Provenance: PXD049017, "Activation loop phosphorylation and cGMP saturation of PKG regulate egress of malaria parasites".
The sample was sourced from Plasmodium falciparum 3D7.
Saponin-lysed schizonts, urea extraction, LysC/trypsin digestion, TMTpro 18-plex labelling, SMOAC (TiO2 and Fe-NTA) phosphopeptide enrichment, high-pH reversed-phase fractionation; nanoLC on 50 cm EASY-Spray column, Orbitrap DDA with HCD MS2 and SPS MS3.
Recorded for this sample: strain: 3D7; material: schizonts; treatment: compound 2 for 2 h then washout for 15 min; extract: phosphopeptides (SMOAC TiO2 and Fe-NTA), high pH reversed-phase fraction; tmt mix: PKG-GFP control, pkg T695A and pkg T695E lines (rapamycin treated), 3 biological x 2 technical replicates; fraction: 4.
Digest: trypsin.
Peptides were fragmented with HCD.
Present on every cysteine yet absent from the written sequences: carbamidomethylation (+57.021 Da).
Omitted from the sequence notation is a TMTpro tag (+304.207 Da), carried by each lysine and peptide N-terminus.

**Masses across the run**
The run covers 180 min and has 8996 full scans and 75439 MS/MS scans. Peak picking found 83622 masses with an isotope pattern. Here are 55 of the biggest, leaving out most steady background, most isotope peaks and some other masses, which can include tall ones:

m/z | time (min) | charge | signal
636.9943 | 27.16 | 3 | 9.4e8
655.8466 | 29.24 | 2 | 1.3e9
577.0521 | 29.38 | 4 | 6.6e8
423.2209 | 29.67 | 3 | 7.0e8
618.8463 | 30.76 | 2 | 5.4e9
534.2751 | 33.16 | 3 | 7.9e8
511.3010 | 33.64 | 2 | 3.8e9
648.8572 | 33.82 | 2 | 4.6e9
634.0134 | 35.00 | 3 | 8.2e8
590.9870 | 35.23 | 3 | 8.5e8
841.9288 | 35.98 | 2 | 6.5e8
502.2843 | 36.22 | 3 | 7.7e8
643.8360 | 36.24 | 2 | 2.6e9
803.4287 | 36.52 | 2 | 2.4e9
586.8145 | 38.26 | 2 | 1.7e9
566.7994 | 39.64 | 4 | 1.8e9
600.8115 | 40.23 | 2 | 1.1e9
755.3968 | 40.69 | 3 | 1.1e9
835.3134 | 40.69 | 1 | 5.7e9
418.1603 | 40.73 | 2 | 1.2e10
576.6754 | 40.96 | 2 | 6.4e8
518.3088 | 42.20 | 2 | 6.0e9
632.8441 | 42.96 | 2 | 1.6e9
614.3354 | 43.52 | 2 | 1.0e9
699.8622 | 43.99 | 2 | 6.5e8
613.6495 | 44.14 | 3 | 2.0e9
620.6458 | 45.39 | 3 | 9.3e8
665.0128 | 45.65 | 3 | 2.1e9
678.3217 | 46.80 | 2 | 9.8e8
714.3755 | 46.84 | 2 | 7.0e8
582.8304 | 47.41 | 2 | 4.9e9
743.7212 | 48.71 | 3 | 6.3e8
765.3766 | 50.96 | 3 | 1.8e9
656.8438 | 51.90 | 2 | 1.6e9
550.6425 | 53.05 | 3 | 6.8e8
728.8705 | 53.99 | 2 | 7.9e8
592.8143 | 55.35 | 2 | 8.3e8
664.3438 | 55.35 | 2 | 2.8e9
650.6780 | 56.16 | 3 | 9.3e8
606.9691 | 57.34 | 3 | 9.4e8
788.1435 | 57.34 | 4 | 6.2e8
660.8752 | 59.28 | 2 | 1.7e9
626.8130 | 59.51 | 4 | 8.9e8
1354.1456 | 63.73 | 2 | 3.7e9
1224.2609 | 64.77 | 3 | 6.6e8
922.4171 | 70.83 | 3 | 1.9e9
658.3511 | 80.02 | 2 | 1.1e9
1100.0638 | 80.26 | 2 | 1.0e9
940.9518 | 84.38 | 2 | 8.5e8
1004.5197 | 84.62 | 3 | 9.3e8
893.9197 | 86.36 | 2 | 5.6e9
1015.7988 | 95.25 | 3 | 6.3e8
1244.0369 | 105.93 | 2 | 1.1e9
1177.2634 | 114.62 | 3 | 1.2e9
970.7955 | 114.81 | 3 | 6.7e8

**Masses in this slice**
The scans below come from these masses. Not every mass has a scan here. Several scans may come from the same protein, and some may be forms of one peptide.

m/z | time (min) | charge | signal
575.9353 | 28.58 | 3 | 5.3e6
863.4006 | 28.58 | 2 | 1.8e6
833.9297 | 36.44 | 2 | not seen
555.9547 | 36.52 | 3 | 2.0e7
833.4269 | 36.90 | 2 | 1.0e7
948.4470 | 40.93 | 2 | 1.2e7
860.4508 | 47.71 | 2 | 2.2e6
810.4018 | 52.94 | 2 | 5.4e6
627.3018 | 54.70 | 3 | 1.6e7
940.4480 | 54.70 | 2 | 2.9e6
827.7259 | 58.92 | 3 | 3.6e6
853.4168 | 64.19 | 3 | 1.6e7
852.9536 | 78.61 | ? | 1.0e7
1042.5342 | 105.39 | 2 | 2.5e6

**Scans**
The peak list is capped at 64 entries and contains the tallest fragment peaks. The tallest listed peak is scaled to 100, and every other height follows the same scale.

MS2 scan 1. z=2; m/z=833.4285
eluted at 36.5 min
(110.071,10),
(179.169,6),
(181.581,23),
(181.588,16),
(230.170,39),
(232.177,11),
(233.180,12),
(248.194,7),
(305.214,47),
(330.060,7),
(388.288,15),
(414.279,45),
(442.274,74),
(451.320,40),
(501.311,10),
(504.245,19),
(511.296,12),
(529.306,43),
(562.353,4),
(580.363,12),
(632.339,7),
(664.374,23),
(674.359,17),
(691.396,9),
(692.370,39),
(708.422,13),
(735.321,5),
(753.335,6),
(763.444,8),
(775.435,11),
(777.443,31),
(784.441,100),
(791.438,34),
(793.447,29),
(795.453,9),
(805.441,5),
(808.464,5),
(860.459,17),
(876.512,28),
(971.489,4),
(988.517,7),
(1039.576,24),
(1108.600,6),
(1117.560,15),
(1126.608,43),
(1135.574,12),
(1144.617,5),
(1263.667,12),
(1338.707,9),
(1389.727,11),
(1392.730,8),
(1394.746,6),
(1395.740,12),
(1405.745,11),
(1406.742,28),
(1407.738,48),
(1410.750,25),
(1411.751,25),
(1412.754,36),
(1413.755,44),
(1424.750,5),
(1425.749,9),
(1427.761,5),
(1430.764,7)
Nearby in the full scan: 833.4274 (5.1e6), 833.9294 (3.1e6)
Ion assignments:
451.320 → y1 +K
580.363 → y2 +E
708.422 → y3 +Q
442.274 → b1 +H
529.306 → b2 +S
692.370 → b3 +Y
791.438 → b4 +V
562.353 → y2-18
691.396 → y3-17
777.443 → y4-98
876.512 → y5-98
1039.576 → y6-98
1126.608 → y7-98
511.296 → b2-18
674.359 → b3-18
860.459 → b5-98
988.517 → b6-98
1117.560 → b7-98
414.279 → a1
501.311 → a2
664.374 → a3
763.444 → a4
784.441 → parent-98^2
110.071 → imm H
305.214 → intact tag
Suggested sequence: HSYVS(+79.97)QEK
Confidence: high
Protein: Ran-binding protein, putative (PF3D7_1353400, Q8IDG6)

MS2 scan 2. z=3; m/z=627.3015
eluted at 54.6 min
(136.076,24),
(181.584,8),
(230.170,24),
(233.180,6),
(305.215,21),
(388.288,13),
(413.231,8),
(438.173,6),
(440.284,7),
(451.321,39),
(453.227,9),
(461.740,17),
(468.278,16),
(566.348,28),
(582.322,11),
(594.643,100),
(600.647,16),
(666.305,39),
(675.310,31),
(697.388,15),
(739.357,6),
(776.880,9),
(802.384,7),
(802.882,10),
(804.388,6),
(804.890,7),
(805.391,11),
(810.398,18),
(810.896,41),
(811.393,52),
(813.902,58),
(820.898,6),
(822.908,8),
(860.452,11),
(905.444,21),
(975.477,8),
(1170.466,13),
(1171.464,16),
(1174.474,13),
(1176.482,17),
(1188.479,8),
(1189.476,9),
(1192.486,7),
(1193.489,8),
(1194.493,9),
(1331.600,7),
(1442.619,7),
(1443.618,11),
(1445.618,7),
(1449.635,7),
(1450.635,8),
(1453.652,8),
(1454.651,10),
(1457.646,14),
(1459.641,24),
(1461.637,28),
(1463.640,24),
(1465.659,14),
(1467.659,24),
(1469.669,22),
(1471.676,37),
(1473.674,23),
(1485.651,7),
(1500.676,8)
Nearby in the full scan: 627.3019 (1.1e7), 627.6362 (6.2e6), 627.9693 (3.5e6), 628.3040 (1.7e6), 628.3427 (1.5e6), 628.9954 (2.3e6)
Ion assignments:
451.321 → y1 +K
566.348 → y2 +D
697.388 → y3 +M
860.452 → y4 +Y
975.477 → y5 +D
468.278 → b1 +Y
582.322 → b2 +N
461.740 → b5-98^2
1331.600 → b8-98
666.305 → b8-98^2
440.284 → a1
594.643 → parent-98^3
136.076 → imm Y
305.215 → intact tag
Suggested sequence: YNS(+79.97)RDYMDK
Confidence: high
Protein: Ran-binding protein, putative (PF3D7_1353400, Q8IDG6)

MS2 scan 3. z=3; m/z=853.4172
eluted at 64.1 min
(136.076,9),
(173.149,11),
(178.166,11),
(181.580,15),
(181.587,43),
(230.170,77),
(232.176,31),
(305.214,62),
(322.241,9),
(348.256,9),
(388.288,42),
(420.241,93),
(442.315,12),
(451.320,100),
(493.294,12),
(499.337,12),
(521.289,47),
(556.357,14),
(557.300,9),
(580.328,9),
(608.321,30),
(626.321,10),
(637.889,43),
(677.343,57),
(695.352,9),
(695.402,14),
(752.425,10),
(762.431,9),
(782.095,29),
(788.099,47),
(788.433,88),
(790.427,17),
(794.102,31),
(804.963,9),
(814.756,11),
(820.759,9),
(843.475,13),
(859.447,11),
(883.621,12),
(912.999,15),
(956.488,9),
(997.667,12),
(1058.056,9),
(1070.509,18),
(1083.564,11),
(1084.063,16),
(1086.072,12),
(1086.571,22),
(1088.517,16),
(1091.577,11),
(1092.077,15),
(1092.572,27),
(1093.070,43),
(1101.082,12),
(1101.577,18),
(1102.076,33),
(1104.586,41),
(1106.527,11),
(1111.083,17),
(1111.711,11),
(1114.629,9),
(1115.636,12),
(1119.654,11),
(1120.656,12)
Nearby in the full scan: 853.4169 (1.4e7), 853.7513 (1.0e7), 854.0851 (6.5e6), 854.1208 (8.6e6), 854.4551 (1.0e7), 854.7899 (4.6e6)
Ion assignments:
451.320 → y1 +K
883.621 → y2 +K
442.315 → y2^2
997.667 → y3 +N
499.337 → y3^2
1111.711 → y4 +N
556.357 → y4^2
637.889 → y5^2 +Y
695.402 → y6^2 +D
752.425 → y7^2 +N
420.241 → b1 +D
521.289 → b2 +T
608.321 → b3 +S
843.475 → y9-98^2
677.343 → b4-98
790.427 → b5-98
493.294 → a2
580.328 → a3
820.759 → parent-98^3
136.076 → imm Y
305.214 → intact tag
Suggested sequence: DTSS(+79.97)IS(+79.97)NDYNNKK
Confidence: high
Protein: Protein CINCH (PF3D7_0407800, Q9U0K8)

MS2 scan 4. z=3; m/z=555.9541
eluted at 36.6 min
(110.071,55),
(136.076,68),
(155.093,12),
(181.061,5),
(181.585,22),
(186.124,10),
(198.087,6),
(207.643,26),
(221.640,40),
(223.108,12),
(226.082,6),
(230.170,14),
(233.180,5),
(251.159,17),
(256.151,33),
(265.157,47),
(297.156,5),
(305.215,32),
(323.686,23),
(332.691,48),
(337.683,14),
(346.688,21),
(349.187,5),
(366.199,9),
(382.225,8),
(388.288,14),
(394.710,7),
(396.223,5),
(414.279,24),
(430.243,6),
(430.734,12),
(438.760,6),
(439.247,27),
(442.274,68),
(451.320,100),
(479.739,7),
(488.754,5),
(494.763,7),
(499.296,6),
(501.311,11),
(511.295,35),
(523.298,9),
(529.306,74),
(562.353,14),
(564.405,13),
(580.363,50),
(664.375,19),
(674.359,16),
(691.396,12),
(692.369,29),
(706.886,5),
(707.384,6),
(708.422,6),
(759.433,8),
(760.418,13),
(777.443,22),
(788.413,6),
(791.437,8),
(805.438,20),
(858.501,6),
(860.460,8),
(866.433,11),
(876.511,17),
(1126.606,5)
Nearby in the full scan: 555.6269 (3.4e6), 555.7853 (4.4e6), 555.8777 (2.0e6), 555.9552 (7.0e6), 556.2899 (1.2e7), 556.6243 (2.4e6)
Same neutral mass as scan 1, in a different charge state and at about the same time. The peaks in common include scan 1's b1, b2, b3, b4, y1, y2 and y3.
Ion assignments:
451.320 → y1 +K
580.363 → y2 +E
708.422 → y3 +Q
442.274 → b1 +H
221.640 → b1^2
529.306 → b2 +S
265.157 → b2^2
692.369 → b3 +Y
346.688 → b3^2
791.437 → b4 +V
396.223 → b4^2
562.353 → y2-18
691.396 → y3-17
777.443 → y4-98
876.511 → y5-98
438.760 → y5-98^2
1126.606 → y7-98
511.295 → b2-18
256.151 → b2-18^2
674.359 → b3-18
337.683 → b3-18^2
860.460 → b5-98
430.734 → b5-98^2
494.763 → b6-98^2
414.279 → a1
501.311 → a2
664.375 → a3
523.298 → parent-98^3
110.071 → imm H
136.076 → imm Y
305.215 → intact tag
Suggested sequence: HSYVS(+79.97)QEK
Confidence: high
Protein: Ran-binding protein, putative (PF3D7_1353400, Q8IDG6)

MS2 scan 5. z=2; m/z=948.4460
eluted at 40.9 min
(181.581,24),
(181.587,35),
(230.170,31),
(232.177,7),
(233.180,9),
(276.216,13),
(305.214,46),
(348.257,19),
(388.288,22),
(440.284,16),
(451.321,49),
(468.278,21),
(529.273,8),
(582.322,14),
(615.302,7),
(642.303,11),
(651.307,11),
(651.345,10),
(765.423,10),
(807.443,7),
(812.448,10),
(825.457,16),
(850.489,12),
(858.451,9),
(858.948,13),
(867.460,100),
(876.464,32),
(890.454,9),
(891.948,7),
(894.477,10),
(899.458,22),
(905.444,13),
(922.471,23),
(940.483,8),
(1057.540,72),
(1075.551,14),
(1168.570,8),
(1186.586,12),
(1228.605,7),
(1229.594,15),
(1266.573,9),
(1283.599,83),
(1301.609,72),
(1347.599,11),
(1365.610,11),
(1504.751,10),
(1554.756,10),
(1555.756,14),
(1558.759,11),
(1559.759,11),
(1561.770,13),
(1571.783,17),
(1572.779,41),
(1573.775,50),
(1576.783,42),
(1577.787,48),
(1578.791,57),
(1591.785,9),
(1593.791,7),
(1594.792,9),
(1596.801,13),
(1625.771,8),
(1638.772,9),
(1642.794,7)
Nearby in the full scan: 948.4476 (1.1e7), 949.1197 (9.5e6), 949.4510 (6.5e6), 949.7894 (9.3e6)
Against scan 2, this peptide measures about 15.99 Da heavier. The peaks in common include that scan's b1, b2 and y1.
Ion assignments:
451.321 → y1 +K
468.278 → b1 +Y
582.322 → b2 +N
812.448 → y4-64
858.451 → y4-18
651.345 → b3-98
807.443 → b4-98
922.471 → b5-98
1347.599 → b8-98
440.284 → a1
899.458 → parent-98^2
305.214 → intact tag
Suggested sequence: YNS(+79.97)RDYM(+15.99)DK
Confidence: low
Could also be: YNSRDY(+79.97)M(+15.99)DK (very low)
Protein: Ran-binding protein, putative (PF3D7_1353400, Q8IDG6)

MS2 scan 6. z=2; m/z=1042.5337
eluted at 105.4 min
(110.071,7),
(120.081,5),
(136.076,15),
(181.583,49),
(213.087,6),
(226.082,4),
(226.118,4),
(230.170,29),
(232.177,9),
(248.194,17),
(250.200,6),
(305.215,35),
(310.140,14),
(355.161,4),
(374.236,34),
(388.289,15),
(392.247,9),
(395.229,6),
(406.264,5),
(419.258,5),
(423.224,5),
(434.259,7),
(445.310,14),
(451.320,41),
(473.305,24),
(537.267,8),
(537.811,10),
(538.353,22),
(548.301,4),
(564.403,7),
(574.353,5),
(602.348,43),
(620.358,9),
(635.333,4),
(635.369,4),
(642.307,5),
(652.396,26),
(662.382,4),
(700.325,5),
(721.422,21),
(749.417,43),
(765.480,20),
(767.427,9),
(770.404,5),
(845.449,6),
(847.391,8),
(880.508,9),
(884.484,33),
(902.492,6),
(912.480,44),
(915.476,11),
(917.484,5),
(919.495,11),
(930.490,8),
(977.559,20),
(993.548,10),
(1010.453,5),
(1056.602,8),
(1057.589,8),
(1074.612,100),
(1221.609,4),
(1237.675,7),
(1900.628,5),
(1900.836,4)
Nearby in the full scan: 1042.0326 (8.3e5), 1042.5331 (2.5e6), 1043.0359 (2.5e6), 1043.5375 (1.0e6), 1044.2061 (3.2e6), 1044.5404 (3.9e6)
Ion assignments:
451.320 → y1 +K
538.353 → y2 +S
652.396 → y3 +N
765.480 → y4 +I
880.508 → y5 +D
977.559 → y6 +P
1074.612 → y7 +P
537.811 → y7^2
1237.675 → y8 +Y
700.325 → b3 +S(+79.97)VE
847.391 → b4 +F
1010.453 → b5 +Y
635.369 → y3-17
1056.602 → y7-18
1057.589 → y7-17
473.305 → b2-98
602.348 → b3-98
749.417 → b4-98
912.480 → b5-98
1221.609 → b8-98
993.548 → parent-98^2
213.087 → int. PD
310.140 → int. PPD
423.224 → int. PPDI
537.267 → int. PPDIN
120.081 → imm F
136.076 → imm Y
305.215 → intact tag
Suggested sequence: S(+79.97)VEFYPPDINSK
Confidence: high
Protein: Protein CINCH (PF3D7_0407800, Q9U0K8)

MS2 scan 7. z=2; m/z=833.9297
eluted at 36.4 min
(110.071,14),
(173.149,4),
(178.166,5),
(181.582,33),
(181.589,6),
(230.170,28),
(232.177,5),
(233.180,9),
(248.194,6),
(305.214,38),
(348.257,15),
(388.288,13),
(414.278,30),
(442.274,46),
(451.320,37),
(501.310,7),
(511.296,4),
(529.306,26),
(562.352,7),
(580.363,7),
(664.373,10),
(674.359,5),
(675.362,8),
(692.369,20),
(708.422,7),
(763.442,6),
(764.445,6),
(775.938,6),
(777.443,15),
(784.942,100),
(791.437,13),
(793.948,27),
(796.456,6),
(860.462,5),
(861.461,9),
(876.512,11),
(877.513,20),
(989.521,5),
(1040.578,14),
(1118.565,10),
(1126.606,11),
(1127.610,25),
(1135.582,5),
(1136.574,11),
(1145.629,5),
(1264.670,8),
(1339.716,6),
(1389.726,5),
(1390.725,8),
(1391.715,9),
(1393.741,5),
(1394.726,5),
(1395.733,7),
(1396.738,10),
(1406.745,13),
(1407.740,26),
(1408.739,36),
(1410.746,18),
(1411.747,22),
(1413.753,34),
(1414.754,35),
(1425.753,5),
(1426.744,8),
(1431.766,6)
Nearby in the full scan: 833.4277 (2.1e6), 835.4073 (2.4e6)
Ion assignments:
451.320 → y1 +K
580.363 → y2 +E
708.422 → y3 +Q
442.274 → b1 +H
529.306 → b2 +S
692.369 → b3 +Y
791.437 → b4 +V
562.352 → y2-18
777.443 → y4-98
876.512 → y5-98
1126.606 → y7-98
511.296 → b2-18
674.359 → b3-18
860.462 → b5-98
414.278 → a1
501.310 → a2
664.373 → a3
763.442 → a4
110.071 → imm H
305.214 → intact tag
675.362 → b3-18 isotope
764.445 → a4 isotope
861.461 → b5-98 isotope
877.513 → y5-98 isotope
1127.610 → y7-98 isotope
Suggested sequence: HSYVS(+79.97)QEK isolated at M+1
Confidence: high
Protein: Ran-binding protein, putative (PF3D7_1353400, Q8IDG6)

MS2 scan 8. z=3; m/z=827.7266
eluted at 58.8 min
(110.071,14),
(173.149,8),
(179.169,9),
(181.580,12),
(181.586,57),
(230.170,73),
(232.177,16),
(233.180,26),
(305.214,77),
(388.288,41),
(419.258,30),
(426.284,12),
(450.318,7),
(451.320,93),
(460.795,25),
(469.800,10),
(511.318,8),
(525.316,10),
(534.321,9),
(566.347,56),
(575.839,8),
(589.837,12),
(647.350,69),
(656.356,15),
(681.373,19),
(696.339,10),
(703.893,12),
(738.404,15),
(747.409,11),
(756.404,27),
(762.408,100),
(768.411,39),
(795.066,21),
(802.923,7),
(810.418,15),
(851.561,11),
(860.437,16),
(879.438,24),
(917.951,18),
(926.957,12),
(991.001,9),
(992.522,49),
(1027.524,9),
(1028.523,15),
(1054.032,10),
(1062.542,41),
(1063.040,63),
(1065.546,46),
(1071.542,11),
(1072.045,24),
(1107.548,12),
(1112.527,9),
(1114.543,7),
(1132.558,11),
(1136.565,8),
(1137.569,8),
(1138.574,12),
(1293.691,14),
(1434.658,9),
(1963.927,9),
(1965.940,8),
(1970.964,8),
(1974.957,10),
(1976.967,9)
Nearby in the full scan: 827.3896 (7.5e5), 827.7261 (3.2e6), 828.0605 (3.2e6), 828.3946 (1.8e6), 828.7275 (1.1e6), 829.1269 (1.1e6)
Ion assignments:
451.320 → y1 +K
566.347 → y2 +D
681.373 → y3 +D
810.418 → y4 +E
419.258 → b1 +N
851.561 → b2 +K
426.284 → b2^2
696.339 → b6^2
879.438 → y5-98
992.522 → y6-98
1107.548 → y7-98
460.795 → b3-98^2
525.316 → b4-98^2
589.837 → b5-98^2
1293.691 → b6-98
647.350 → b6-98^2
703.893 → b7-98^2
795.066 → parent-98^3
305.214 → intact tag
Suggested sequence: NKS(+79.97)EEDLS(+79.97)EDDK
Confidence: high
Protein: Ran-binding protein, putative (PF3D7_1353400, Q8IDG6)

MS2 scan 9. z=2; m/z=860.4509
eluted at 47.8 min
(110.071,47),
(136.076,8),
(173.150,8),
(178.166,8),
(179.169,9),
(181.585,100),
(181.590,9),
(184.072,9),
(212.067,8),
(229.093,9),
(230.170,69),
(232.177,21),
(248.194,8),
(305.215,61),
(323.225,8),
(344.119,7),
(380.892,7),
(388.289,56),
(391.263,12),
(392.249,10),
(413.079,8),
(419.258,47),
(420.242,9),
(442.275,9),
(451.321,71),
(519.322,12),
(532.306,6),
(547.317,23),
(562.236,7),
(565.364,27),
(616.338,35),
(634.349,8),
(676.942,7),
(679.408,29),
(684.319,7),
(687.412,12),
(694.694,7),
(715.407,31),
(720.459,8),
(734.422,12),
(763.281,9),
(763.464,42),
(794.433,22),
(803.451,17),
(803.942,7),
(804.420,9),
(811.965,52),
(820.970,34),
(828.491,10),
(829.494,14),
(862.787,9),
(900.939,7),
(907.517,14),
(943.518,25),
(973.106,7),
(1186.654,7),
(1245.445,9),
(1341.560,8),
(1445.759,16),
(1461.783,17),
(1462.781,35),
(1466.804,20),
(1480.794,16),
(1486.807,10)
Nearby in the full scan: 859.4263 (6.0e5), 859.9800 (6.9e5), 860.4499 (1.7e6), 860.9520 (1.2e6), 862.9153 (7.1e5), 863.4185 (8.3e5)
Ion assignments:
451.321 → y1 +K
565.364 → y2 +N
679.408 → y3 +N
794.433 → y4 +D
907.517 → y5 +I
419.258 → b1 +N
547.317 → b2 +Q
616.338 → b3-98
715.407 → b4-98
828.491 → b5-98
943.518 → b6-98
391.263 → a1
519.322 → a2
344.119 → int. DNN
305.215 → intact tag
Suggested sequence: NQS(+79.97)VIDNNK
Confidence: high
Protein: Ran-binding protein, putative (PF3D7_1353400, Q8IDG6)

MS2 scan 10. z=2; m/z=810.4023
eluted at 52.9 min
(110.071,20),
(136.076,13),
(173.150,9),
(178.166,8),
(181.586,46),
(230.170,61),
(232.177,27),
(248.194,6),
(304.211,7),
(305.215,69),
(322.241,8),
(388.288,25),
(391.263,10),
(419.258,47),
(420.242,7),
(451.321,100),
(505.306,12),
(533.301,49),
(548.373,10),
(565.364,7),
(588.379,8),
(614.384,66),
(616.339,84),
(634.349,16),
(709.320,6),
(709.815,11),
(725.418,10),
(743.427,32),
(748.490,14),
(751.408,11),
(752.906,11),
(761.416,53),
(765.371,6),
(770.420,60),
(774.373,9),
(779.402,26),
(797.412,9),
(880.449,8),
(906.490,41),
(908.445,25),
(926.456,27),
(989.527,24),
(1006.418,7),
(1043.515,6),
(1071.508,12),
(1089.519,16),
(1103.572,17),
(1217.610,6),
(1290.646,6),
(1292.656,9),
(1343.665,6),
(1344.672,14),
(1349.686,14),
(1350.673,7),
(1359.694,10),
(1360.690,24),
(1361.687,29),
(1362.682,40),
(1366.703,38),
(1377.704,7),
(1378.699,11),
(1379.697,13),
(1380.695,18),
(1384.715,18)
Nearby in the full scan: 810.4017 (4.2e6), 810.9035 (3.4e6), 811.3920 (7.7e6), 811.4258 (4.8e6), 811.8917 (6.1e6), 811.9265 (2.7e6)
Ion assignments:
451.321 → y1 +K
614.384 → y2 +Y
743.427 → y3 +E
906.490 → y4 +Y
419.258 → b1 +N
533.301 → b2 +N
1006.418 → b5 +T(+79.97)YE
725.418 → y3-18
989.527 → y5-98
1103.572 → y6-98
616.339 → b3-98
779.402 → b4-98
908.445 → b5-98
1071.508 → b6-98
391.263 → a1
505.306 → a2
761.416 → parent-98^2
136.076 → imm Y
305.215 → intact tag
Suggested sequence: NNT(+79.97)YEYK
Confidence: high
Protein: Ran-binding protein, putative (PF3D7_1353400, Q8IDG6)

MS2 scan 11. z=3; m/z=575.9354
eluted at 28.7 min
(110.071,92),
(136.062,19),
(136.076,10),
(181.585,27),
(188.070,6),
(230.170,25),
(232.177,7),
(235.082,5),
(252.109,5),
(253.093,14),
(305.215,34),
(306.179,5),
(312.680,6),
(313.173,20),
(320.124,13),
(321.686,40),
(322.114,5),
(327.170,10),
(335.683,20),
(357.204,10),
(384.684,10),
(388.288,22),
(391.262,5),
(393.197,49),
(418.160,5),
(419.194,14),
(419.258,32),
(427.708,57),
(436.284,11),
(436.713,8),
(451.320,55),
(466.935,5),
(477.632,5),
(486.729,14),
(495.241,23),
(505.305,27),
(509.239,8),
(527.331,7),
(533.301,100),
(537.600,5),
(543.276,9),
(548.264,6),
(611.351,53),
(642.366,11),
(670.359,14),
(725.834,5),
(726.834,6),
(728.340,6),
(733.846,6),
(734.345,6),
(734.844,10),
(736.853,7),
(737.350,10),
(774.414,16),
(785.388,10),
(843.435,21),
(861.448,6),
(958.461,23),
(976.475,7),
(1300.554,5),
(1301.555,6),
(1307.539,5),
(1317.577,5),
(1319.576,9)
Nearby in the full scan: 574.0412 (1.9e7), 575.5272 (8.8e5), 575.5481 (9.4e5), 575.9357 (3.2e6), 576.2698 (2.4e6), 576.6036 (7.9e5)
Ion assignments:
451.320 → y1 +K
611.351 → y2 +C
306.179 → y2^2
774.414 → y3 +Y
1307.539 → y7
419.258 → b1 +N
533.301 → b2 +N
670.359 → b3 +H
335.683 → b3^2
785.388 → b4 +D
393.197 → b4^2
843.435 → y4-98
958.461 → y5-98
548.264 → y6-98^2
327.170 → b3-17^2
384.684 → b4-17^2
427.708 → b5-98^2
509.239 → b6-98^2
391.262 → a1
505.305 → a2
642.366 → a3
543.276 → parent-98^3
252.109 → int. NH
253.093 → int. HD
110.071 → imm H
136.076 → imm Y
305.215 → intact tag
Suggested sequence: NNHDS(+79.97)YCK
Confidence: high
Protein: Ran-binding protein, putative (PF3D7_1353400, Q8IDG6)

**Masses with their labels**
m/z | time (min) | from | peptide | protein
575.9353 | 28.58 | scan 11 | NNHDS(+79.97)YCK | Ran-binding protein, putative (Q8IDG6)
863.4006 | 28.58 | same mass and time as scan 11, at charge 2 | NNHDS(+79.97)YCK | Ran-binding protein, putative (Q8IDG6)
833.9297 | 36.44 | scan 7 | HSYVS(+79.97)QEK isolated at M+1 | Ran-binding protein, putative (Q8IDG6)
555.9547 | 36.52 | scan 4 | HSYVS(+79.97)QEK | Ran-binding protein, putative (Q8IDG6)
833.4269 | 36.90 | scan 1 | HSYVS(+79.97)QEK | Ran-binding protein, putative (Q8IDG6)
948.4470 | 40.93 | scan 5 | YNS(+79.97)RDYM(+15.99)DK (site uncertain) | Ran-binding protein, putative (Q8IDG6)
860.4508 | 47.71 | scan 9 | NQS(+79.97)VIDNNK | Ran-binding protein, putative (Q8IDG6)
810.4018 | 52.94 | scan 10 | NNT(+79.97)YEYK | Ran-binding protein, putative (Q8IDG6)
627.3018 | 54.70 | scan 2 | YNS(+79.97)RDYMDK | Ran-binding protein, putative (Q8IDG6)
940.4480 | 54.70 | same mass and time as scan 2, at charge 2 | YNS(+79.97)RDYMDK | Ran-binding protein, putative (Q8IDG6)
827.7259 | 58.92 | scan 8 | NKS(+79.97)EEDLS(+79.97)EDDK | Ran-binding protein, putative (Q8IDG6)
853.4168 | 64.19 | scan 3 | DTSS(+79.97)IS(+79.97)NDYNNKK | Protein CINCH (Q9U0K8)
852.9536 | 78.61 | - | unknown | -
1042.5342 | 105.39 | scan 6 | S(+79.97)VEFYPPDINSK | Protein CINCH (Q9U0K8)

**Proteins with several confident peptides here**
- Scans 1, 2, 4, 5, 7, 8, 9, 10 and 11: 6 peptides of Ran-binding protein, putative (PF3D7_1353400, Q8IDG6). These scans cover residues 10-17, 45-53, 61-69, 175-182, 241-252 and 272-278 of its 1164 residues.
- Scans 3 and 6: 2 peptides of Protein CINCH (PF3D7_0407800, Q9U0K8). These scans cover residues 10-21 and 261-273 of its 1960 residues.